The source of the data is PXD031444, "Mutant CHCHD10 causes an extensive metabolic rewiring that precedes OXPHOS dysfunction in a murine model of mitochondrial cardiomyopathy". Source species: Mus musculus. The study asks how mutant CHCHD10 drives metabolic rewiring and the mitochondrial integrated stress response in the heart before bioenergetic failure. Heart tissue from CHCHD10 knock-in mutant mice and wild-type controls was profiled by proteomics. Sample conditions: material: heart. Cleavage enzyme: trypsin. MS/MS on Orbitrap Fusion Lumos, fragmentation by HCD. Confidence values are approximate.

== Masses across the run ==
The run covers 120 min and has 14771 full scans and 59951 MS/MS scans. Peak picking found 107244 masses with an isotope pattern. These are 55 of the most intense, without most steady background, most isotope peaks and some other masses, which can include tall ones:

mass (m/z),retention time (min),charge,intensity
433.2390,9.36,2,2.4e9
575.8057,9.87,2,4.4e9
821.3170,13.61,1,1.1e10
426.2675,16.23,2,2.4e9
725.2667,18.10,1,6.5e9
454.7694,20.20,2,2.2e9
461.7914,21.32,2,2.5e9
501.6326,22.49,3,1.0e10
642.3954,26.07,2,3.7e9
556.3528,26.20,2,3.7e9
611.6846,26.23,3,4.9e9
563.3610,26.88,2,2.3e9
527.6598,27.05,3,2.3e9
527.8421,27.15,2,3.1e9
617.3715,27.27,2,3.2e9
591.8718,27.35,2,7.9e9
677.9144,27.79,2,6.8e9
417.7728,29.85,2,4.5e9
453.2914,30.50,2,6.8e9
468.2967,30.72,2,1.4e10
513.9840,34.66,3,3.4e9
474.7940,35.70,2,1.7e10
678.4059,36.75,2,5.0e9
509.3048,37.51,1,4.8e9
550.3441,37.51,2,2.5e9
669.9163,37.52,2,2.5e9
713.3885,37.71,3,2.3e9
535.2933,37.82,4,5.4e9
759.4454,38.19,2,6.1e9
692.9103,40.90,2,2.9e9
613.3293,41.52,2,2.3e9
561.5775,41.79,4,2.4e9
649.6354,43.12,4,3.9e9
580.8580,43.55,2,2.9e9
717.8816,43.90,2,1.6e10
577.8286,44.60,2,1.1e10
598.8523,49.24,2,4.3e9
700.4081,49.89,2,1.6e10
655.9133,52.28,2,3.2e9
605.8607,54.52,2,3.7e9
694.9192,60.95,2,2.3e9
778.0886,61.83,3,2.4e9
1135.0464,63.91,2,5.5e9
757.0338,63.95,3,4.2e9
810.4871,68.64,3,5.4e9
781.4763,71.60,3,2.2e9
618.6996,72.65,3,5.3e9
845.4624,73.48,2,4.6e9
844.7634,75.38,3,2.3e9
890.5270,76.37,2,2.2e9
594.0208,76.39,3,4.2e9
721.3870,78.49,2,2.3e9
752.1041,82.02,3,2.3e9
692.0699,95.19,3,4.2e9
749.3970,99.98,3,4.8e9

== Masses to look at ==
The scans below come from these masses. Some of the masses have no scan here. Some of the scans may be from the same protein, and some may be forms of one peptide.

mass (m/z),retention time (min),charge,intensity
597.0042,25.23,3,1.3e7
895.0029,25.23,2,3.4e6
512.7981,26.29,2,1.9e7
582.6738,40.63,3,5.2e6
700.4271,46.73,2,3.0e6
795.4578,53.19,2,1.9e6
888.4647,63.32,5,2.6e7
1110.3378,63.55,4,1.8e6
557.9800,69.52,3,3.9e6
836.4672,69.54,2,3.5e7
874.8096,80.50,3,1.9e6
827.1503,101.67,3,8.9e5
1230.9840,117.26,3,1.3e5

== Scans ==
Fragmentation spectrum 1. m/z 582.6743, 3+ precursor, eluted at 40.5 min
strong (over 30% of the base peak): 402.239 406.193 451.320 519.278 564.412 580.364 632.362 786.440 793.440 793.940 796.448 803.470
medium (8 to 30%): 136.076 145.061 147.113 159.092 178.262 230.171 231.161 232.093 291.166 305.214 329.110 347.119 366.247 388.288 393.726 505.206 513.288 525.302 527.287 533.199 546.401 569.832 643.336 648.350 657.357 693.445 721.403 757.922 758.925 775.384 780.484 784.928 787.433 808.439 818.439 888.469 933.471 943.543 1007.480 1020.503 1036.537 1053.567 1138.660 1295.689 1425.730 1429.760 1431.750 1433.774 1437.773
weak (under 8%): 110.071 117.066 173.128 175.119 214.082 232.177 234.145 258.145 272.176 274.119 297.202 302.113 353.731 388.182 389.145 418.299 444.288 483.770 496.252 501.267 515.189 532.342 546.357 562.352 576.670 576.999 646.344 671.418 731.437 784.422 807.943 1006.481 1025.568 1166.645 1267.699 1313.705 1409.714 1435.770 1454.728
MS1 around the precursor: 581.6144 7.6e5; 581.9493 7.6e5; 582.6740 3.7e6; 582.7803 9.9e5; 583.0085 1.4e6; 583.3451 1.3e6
Annotated peaks:
451.320 → y(1) +K[+304.2071]
580.364 → y(2) +E
693.445 → y(3) +I
780.484 → y(4) +S
943.543 → y(5) +Y
231.161 → b(1)(2+) +[+304.2071]-R
803.470 → b(4) +LND
402.239 → b(4)(2+)
483.770 → b(5)(2+) +Y
1053.567 → b(6) +S
527.287 → b(6)(2+)
1166.645 → b(7) +I
1295.689 → b(8) +E
648.350 → b(8)(2+)
562.352 → y(2)-18
671.418 → b(3)-17
786.440 → b(4)-17
393.726 → b(4)-17(2+)
1036.537 → b(6)-17
546.401 → a(2)
1025.568 → a(6)
1138.660 → a(7)
1267.699 → a(8)
576.670 → precursor-18(3+)
576.999 → precursor-17(3+)
136.076 → Imm-Y
305.214 → whole tag
Best candidate: [+304.2071]-RLNDYSIEK[+304.2071]
Confidence: very strong
Could also be: none

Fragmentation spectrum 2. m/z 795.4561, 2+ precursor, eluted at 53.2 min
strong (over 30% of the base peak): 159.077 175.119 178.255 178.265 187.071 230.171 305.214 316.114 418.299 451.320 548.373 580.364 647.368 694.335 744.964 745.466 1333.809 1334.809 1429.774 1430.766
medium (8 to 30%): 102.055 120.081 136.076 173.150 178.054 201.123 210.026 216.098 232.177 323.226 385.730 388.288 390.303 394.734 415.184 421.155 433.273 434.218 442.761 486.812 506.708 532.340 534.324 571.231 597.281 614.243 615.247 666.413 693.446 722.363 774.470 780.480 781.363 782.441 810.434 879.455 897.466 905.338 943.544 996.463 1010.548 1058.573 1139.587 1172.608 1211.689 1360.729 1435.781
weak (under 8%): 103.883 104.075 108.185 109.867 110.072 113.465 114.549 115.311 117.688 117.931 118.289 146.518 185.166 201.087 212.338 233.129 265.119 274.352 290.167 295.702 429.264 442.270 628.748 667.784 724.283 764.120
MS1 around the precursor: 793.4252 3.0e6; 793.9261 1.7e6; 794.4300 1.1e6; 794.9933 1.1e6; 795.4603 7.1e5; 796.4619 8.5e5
Compared with scan 1, the neutral mass is about 156.10 Da lighter. Recurring here: that scan's y(1), y(2), y(3), y(4) and y(5). Moved by the same mass: scan 1's b(4) to 647.368 (b(3) here), b(6) to 897.466 (b(5) here), b(7) to 1010.548 (b(6) here), b(8) to 1139.587 (b(7) here).
Annotated peaks:
451.320 → y(1) +K[+304.2071]
580.364 → y(2) +E
693.446 → y(3) +I
780.480 → y(4) +S
943.544 → y(5) +Y
1058.573 → y(6) +D
1172.608 → y(7) +N
418.299 → b(1) +[+304.2071]-L
532.340 → b(2) +N
647.368 → b(3) +D
810.434 → b(4) +Y
897.466 → b(5) +S
1010.548 → b(6) +I
1139.587 → b(7) +E
879.455 → b(5)-18
390.303 → a(1)
782.441 → a(4)
102.055 → Imm-E
136.076 → Imm-Y
305.214 → whole tag
Best candidate: [+304.2071]-LNDYSIEK[+304.2071]
Confidence: very strong
Could also be: none

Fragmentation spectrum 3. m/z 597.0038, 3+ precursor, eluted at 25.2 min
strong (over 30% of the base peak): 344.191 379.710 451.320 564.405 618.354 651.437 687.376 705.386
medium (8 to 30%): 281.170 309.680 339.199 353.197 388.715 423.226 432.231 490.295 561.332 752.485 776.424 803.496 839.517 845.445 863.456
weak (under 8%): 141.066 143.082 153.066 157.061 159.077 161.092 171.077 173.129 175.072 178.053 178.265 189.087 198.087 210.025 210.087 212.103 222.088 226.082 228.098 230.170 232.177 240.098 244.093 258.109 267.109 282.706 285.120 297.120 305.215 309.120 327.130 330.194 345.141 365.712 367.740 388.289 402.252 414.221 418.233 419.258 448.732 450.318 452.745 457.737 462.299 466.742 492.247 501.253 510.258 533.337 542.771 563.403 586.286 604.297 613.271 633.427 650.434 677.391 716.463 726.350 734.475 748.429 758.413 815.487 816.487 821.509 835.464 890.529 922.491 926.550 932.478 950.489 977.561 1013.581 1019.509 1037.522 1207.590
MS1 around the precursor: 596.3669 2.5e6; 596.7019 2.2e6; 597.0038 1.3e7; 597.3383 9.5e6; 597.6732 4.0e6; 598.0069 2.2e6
Annotated peaks:
451.320 → y(1) +K[+304.2071]
564.405 → y(2) +L
282.706 → y(2)(2+)
651.437 → y(3) +S
752.485 → y(4) +T
839.517 → y(5) +S
926.550 → y(6) +S
1013.581 → y(7) +S
419.258 → b(1) +[+304.2071]-N
490.295 → b(2) +A
561.332 → b(3) +A
618.354 → b(4) +G
705.386 → b(5) +S
776.424 → b(6) +A
863.456 → b(7) +S
950.489 → b(8) +S
1037.522 → b(9) +S
633.427 → y(3)-18
734.475 → y(4)-18
367.740 → y(4)-18(2+)
821.509 → y(5)-18
687.376 → b(5)-18
758.413 → b(6)-18
845.445 → b(7)-18
932.478 → b(8)-18
1019.509 → b(9)-18
1207.590 → b(11)-18
462.299 → a(2)
533.337 → a(3)
677.391 → a(5)
748.429 → a(6)
835.464 → a(7)
922.491 → a(8)
141.066 → internal SA-18
143.082 → internal AA
157.061 → internal SS-18
159.077 → internal SA
161.092 → internal ST-28
171.077 → internal ST-18
175.072 → internal SS
189.087 → internal ST
305.215 → whole tag
Best candidate: [+304.2071]-NAAGSASSSTSLK[+304.2071]
Confidence: very strong
Could also be: none

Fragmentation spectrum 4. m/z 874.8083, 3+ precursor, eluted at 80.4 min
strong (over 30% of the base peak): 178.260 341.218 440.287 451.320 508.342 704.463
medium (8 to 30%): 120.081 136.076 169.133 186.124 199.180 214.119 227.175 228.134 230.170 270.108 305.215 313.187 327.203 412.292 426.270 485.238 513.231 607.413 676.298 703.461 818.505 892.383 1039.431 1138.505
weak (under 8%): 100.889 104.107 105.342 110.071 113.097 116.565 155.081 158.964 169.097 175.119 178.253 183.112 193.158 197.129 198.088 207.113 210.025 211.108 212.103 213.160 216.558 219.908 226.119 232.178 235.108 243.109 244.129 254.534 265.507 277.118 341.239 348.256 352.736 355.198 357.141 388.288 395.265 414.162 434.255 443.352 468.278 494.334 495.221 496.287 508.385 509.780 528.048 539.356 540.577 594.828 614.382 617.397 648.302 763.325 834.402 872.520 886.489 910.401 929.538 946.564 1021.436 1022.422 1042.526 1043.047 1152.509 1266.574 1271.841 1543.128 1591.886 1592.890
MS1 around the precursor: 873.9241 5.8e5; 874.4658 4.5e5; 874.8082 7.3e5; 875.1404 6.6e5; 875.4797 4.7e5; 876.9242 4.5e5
Annotated peaks:
451.320 → y(1) +K[+304.2071]
508.342 → y(2) +G
607.413 → y(3) +V
704.463 → y(4) +P
352.736 → y(4)(2+)
818.505 → y(5) +N
946.564 → y(6) +Q
1042.526 → y(17)(2+)
227.175 → b(2) +II
341.218 → b(3) +N
440.287 → b(4) +V
539.356 → b(5) +V
929.538 → y(6)-17
199.180 → a(2)
412.292 → a(4)
155.081 → internal PG
169.133 → internal VP-28
186.124 → internal NV-28
197.129 → internal VP
207.113 → internal SF-28
212.103 → internal NP
214.119 → internal NV
226.119 → internal SGV-18
228.134 → internal IN
235.108 → internal SF
243.109 → internal QN
244.129 → internal SGV
270.108 → internal PGD
277.118 → internal FE
313.187 → internal NVV
327.203 → internal INV
357.141 → internal PGDS
414.162 → internal PGDSG
426.270 → internal INVV
513.231 → internal PGDSGV
120.081 → Imm-F
136.076 → Imm-Y
305.215 → whole tag
Best candidate: IINVVPGDSGVYSFEVQNPVGK[+304.2071]
Confidence: strong
Could also be: none

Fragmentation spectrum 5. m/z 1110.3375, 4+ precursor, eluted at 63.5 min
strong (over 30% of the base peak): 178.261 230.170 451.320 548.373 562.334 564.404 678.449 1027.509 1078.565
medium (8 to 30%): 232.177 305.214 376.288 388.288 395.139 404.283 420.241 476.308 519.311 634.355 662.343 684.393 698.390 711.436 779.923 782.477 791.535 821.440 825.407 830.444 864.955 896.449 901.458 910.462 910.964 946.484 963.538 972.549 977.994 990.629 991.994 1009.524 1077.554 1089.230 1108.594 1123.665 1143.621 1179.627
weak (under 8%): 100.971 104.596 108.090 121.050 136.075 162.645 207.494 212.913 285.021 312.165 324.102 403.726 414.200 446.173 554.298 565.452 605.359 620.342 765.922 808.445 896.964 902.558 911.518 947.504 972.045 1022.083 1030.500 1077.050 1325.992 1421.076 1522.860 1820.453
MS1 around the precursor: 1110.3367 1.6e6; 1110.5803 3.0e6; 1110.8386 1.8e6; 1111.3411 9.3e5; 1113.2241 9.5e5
Annotated peaks:
451.320 → y(1) +K[+304.2071]
564.404 → y(2) +I
678.449 → y(3) +N
791.535 → y(4) +L
990.629 → y(6) +AQ
972.045 → y(12)(2+)
404.283 → b(1) +[+304.2071]-V
519.311 → b(2) +D
476.308 → b(3)(2+) +K[+304.2071]
1123.665 → b(5) +GD
562.334 → b(5)(2+)
634.355 → b(7)(2+) +SG
698.390 → b(8)(2+) +Q
779.923 → b(9)(2+) +Y
830.444 → b(10)(2+) +T
910.462 → b(11)(2+) +C[+57.0215]
991.994 → b(12)(2+) +Y
1027.509 → b(13)(2+) +A
1077.050 → b(14)(2+) +V
902.558 → y(5)-17
963.538 → y(12)-17(2+)
821.440 → b(10)-18(2+)
901.458 → b(11)-18(2+)
376.288 → a(1)
324.102 → internal C[+57.0215]Y
395.139 → internal C[+57.0215]YA
414.200 → internal AVNE
605.359 → internal DK[+304.2071]G
136.075 → Imm-Y
305.214 → whole tag
910.964 → b(11)(2+)+i
972.549 → y(12)(2+)+i
1077.554 → b(14)(2+)+i
Best candidate: [+304.2071]-VDK[+304.2071]GDSGQYTC[+57.0215]YAVNEVGK[+304.2071]DSC[+57.0215]TAQLNIK[+304.2071] isolated at M+1
Confidence: strong
Could also be: [+304.2071]-VDK[+304.2071]GDSGQYTC[+57.0215]YAVN[+0.9840]EVGK[+304.2071]DSC[+57.0215]TAQLNIK[+304.2071] (very weak)
The 1 Da shift has two readings: isotope or deamidation.

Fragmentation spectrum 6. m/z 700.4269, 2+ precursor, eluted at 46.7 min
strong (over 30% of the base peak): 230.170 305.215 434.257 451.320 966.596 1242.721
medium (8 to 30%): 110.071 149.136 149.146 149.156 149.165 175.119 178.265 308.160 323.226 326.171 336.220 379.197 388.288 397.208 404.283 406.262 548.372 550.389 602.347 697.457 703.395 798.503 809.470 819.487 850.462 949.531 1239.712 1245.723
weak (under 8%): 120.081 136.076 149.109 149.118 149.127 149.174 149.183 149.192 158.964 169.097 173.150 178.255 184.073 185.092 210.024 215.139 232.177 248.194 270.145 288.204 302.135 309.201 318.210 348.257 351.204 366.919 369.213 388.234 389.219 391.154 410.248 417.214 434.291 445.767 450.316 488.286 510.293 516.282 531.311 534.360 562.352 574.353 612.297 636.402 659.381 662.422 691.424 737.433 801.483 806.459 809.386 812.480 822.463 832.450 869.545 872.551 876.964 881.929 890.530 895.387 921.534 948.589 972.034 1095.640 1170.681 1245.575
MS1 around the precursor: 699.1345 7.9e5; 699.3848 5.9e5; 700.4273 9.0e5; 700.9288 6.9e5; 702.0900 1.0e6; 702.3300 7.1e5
Annotated peaks:
451.320 → y(1) +K[+304.2071]
550.389 → y(2) +V
697.457 → y(3) +F
798.503 → y(4) +T
869.545 → y(5) +A
966.596 → y(6) +P
434.257 → b(1) +[+304.2071]-E
531.311 → b(2) +P
602.347 → b(3) +A
703.395 → b(4) +T
850.462 → b(5) +F
949.531 → b(6) +V
434.291 → y(1)-17
948.589 → y(6)-18
832.450 → b(5)-18
406.262 → a(1)
574.353 → a(3)
822.463 → a(5)
921.534 → a(6)
691.424 → precursor-18(2+)
270.145 → internal PAT
417.214 → internal PATF
516.282 → internal PATFV
120.081 → Imm-F
305.215 → whole tag
Best candidate: [+304.2071]-EPATFVK[+304.2071]
Confidence: very strong
Could also be: none

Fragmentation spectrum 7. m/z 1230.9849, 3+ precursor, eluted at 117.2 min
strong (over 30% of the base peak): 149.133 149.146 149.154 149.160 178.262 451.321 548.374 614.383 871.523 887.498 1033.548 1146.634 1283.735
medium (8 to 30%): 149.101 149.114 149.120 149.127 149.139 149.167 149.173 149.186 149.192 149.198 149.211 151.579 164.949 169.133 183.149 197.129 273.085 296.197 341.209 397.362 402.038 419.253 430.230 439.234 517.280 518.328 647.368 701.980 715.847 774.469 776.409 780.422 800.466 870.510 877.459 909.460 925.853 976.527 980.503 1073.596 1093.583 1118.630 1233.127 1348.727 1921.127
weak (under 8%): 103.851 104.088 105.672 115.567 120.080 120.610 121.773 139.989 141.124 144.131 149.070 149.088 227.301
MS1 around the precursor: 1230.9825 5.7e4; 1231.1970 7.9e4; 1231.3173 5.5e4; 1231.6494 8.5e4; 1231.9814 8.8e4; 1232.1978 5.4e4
Annotated peaks:
451.321 → y(1) +K[+304.2071]
614.383 → y(2) +Y
800.466 → y(3) +W
887.498 → y(4) +S
1073.596 → y(6) +SV
1283.735 → y(8) +PI
647.368 → b(3) +[+304.2071]-DVQ
776.409 → b(4) +E
877.459 → b(5) +T
976.527 → b(6) +V
1033.548 → b(7) +G
1146.634 → b(8) +L
296.197 → internal PVV
120.080 → Imm-F
Best candidate: [+304.2071]-DVQETVGLPVVFEC[+57.0215]AVSGSEPISVSWYK[+304.2071]
Confidence: strong
Could also be: none
Probably co-isolated: [+304.2071]-NVFDEAILAALEPPEPK[+304.2071] (2+), giving b(2) 518.328, y(2) 548.374, y(4) 774.469, b(4) 780.422, y(5) 871.523, b(5) 909.460, b(6) 980.503, b(7) 1093.583

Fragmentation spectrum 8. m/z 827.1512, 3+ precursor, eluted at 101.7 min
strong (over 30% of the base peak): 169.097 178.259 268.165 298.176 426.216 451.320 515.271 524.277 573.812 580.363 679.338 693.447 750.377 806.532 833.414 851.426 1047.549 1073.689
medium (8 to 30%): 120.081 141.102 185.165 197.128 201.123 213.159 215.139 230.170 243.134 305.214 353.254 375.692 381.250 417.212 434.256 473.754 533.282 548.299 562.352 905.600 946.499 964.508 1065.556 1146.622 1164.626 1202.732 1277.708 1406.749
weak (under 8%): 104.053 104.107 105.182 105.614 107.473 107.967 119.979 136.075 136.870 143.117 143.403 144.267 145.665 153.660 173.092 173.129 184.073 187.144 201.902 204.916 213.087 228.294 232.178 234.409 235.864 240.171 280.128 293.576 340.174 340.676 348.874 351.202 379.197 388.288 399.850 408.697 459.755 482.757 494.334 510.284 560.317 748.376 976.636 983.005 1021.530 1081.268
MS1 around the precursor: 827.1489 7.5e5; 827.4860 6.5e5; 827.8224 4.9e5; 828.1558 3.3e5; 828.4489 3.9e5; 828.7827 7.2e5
Annotated peaks:
451.320 → y(1) +K[+304.2071]
580.363 → y(2) +E
693.447 → y(3) +I
806.532 → y(4) +I
905.600 → y(5) +V
976.636 → y(6) +A
1073.689 → y(7) +P
1202.732 → y(8) +E
434.256 → b(1) +[+304.2071]-E
548.299 → b(2) +N
679.338 → b(3) +M
750.377 → b(4) +A
851.426 → b(5) +T
964.508 → b(6) +L
1065.556 → b(7) +T
1164.626 → b(8) +V
1277.708 → b(9) +L
1406.749 → b(10) +E
562.352 → y(2)-18
833.414 → b(5)-18
946.499 → b(6)-18
1047.549 → b(7)-18
1146.622 → b(8)-18
141.102 → internal PA-28
169.097 → internal PA
173.092 → internal AT
173.129 → internal TV-28
185.165 → internal VL-28
187.144 → internal TL-28
197.128 → internal TL-18
201.123 → internal TV
213.159 → internal VL
215.139 → internal TL
243.134 → internal LE
268.165 → internal PAV
381.250 → internal PAVI
494.334 → internal PAVII
104.053 → Imm-M
305.214 → whole tag
Best candidate: [+304.2071]-ENMATLTVLEPAVIIEK[+304.2071]
Confidence: very strong
Could also be: none

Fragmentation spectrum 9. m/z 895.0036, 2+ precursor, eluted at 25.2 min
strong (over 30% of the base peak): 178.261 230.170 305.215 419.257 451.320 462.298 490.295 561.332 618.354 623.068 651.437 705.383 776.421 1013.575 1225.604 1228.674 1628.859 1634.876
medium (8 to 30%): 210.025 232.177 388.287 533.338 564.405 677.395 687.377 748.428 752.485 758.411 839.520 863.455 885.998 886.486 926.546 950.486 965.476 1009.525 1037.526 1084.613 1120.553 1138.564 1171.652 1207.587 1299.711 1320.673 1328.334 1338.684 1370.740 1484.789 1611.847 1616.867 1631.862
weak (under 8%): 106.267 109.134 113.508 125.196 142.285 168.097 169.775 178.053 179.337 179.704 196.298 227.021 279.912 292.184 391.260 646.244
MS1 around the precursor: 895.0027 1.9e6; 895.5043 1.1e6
Same neutral mass as scan 3, in a different charge state and at about the same time. Shared peaks include that scan's b(9), y(1), y(2), y(3), y(4), y(5), y(6) and y(7).
Annotated peaks:
451.320 → y(1) +K[+304.2071]
564.405 → y(2) +L
651.437 → y(3) +S
752.485 → y(4) +T
839.520 → y(5) +S
926.546 → y(6) +S
1013.575 → y(7) +S
1084.613 → y(8) +A
1171.652 → y(9) +S
1228.674 → y(10) +G
1299.711 → y(11) +A
1370.740 → y(12) +A
419.257 → b(1) +[+304.2071]-N
490.295 → b(2) +A
561.332 → b(3) +A
618.354 → b(4) +G
705.383 → b(5) +S
776.421 → b(6) +A
863.455 → b(7) +S
950.486 → b(8) +S
1037.526 → b(9) +S
1138.564 → b(10) +T
1225.604 → b(11) +S
1338.684 → b(12) +L
687.377 → b(5)-18
758.411 → b(6)-18
1120.553 → b(10)-18
1207.587 → b(11)-18
1320.673 → b(12)-18
391.260 → a(1)
462.298 → a(2)
533.338 → a(3)
677.395 → a(5)
748.428 → a(6)
1009.525 → a(9)
885.998 → precursor-18(2+)
886.486 → precursor-17(2+)
305.215 → whole tag
Best candidate: [+304.2071]-NAAGSASSSTSLK[+304.2071]
Confidence: very strong
Could also be: none

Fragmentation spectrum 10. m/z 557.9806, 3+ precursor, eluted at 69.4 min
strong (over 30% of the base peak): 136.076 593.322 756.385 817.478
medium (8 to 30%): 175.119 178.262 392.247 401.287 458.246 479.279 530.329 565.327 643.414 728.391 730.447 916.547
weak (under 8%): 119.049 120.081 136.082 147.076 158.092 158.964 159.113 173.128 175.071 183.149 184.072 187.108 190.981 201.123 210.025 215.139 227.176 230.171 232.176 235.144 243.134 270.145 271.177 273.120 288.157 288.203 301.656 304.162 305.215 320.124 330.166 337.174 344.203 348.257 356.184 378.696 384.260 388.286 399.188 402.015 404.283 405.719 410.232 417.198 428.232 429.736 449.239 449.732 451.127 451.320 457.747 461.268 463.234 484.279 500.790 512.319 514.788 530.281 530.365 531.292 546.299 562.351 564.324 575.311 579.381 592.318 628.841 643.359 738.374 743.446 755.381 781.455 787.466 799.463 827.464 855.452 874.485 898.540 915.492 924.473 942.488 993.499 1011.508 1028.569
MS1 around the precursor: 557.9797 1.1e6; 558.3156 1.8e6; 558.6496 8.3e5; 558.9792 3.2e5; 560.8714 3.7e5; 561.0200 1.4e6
Annotated peaks:
175.119 → y(1) +R
288.203 → y(2) +L
401.287 → y(3) +I
530.329 → y(4) +E
643.414 → y(5) +L
730.447 → y(6) +S
817.478 → y(7) +S
916.547 → y(8) +V
392.247 → b(1) +[+304.2071]-S
479.279 → b(2) +S
593.322 → b(3) +N
756.385 → b(4) +Y
855.452 → b(5) +V
942.488 → b(6) +S
158.092 → y(1)-17
271.177 → y(2)-17
384.260 → y(3)-17
512.319 → y(4)-18
799.463 → y(7)-18
898.540 → y(8)-18
461.268 → b(2)-18
575.311 → b(3)-18
738.374 → b(4)-18
924.473 → b(6)-18
1011.508 → b(7)-18
565.327 → a(3)
728.391 → a(4)
827.464 → a(5)
147.076 → internal SS-28
159.113 → internal VS-28
173.128 → internal SL-28
175.071 → internal SS
187.108 → internal VS
201.123 → internal SL
215.139 → internal LE-28
227.176 → internal IL
243.134 → internal LE
270.145 → internal SSL-18
288.157 → internal SSL
330.166 → internal SLE
417.198 → internal SSLE
136.076 → Imm-Y
305.215 → whole tag
Best candidate: [+304.2071]-SSNYVSSLEILR
Confidence: very strong
Could also be: none

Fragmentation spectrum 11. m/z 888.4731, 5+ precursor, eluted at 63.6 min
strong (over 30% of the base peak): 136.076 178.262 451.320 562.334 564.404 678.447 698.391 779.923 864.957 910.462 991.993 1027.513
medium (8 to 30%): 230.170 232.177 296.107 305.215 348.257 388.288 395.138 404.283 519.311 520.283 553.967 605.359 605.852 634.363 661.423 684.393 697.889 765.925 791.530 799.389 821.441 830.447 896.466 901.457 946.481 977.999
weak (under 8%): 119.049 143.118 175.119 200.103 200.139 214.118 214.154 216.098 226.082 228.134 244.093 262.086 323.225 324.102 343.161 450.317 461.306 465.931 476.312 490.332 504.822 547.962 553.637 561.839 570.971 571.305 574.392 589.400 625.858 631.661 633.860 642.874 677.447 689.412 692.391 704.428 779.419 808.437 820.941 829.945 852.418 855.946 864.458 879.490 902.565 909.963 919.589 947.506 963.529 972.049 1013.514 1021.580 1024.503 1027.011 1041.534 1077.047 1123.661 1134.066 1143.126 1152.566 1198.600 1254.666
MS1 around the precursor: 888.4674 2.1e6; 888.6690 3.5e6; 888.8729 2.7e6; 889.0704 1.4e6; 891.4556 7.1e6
Annotated peaks:
451.320 → y(1) +K[+304.2071]
564.404 → y(2) +I
678.447 → y(3) +N
791.530 → y(4) +L
919.589 → y(5) +Q
972.049 → y(12)(2+)
1021.580 → y(13)(2+) +V
1143.126 → y(15)(2+) +NE
404.283 → b(1) +[+304.2071]-V
519.311 → b(2) +D
476.312 → b(3)(2+) +K[+304.2071]
504.822 → b(4)(2+) +G
1123.661 → b(5) +D
562.334 → b(5)(2+)
605.852 → b(6)(2+) +S
634.363 → b(7)(2+) +G
698.391 → b(8)(2+) +Q
779.923 → b(9)(2+) +Y
830.447 → b(10)(2+) +T
910.462 → b(11)(2+) +C[+57.0215]
991.993 → b(12)(2+) +Y
1027.513 → b(13)(2+) +A
1077.047 → b(14)(2+) +V
1134.066 → b(15)(2+) +N
1198.600 → b(16)(2+) +E
661.423 → y(3)-17
902.565 → y(5)-17
963.529 → y(12)-17(2+)
821.441 → b(10)-18(2+)
901.457 → b(11)-18(2+)
200.103 → internal AQ
200.139 → internal LN-28
214.118 → internal VN
216.098 → internal NE-28
226.082 → internal NE-18
228.134 → internal LN
244.093 → internal NE
262.086 → internal TC[+57.0215]
296.107 → internal C[+57.0215]Y-28
324.102 → internal C[+57.0215]Y
343.161 → internal VNE
395.138 → internal C[+57.0215]YA
490.332 → internal K[+304.2071]G
589.400 → internal VGK[+304.2071]
605.359 → internal DK[+304.2071]G
692.391 → internal K[+304.2071]GDS
704.428 → internal VGK[+304.2071]D
136.076 → Imm-Y
305.215 → whole tag
Best candidate: [+304.2071]-VDK[+304.2071]GDSGQYTC[+57.0215]YAVNEVGK[+304.2071]DSC[+57.0215]TAQLNIK[+304.2071] isolated at M+1
Confidence: very strong
Could also be: none

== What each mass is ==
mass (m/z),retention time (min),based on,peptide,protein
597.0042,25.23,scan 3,[+304.2071]-NAAGSASSSTSLK[+304.2071],Ttn
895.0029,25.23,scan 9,[+304.2071]-NAAGSASSSTSLK[+304.2071],Ttn
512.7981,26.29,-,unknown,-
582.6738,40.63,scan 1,[+304.2071]-RLNDYSIEK[+304.2071],Ttn
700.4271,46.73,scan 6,[+304.2071]-EPATFVK[+304.2071],Ttn
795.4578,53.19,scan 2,[+304.2071]-LNDYSIEK[+304.2071],Ttn
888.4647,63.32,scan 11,[+304.2071]-VDK[+304.2071]GDSGQYTC[+57.0215]YAVNEVGK[+304.2071]DSC[+57.0215]TAQLNIK[+304.2071] isolated at M+1,Ttn
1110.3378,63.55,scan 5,[+304.2071]-VDK[+304.2071]GDSGQYTC[+57.0215]YAVNEVGK[+304.2071]DSC[+57.0215]TAQLNIK[+304.2071] isolated at M+1,Ttn
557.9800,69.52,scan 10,[+304.2071]-SSNYVSSLEILR,Ttn
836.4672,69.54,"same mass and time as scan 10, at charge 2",[+304.2071]-SSNYVSSLEILR,Ttn
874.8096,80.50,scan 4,IINVVPGDSGVYSFEVQNPVGK[+304.2071],Ttn
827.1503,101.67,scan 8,[+304.2071]-ENMATLTVLEPAVIIEK[+304.2071],Ttn
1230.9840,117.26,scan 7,[+304.2071]-DVQETVGLPVVFEC[+57.0215]AVSGSEPISVSWYK[+304.2071],Ttn

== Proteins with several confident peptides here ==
- Scans 1, 2, 3, 4, 5, 6, 7, 8, 9, 10 and 11: 9 peptides of Titin (Ttn, A2ASS6). These scans cover residues 4394-4405, 6581-6597, 6872-6878, 8270-8282, 8533-8554, 8761-8769, 8953-8980 and 9103-9131 of its 35213 residues.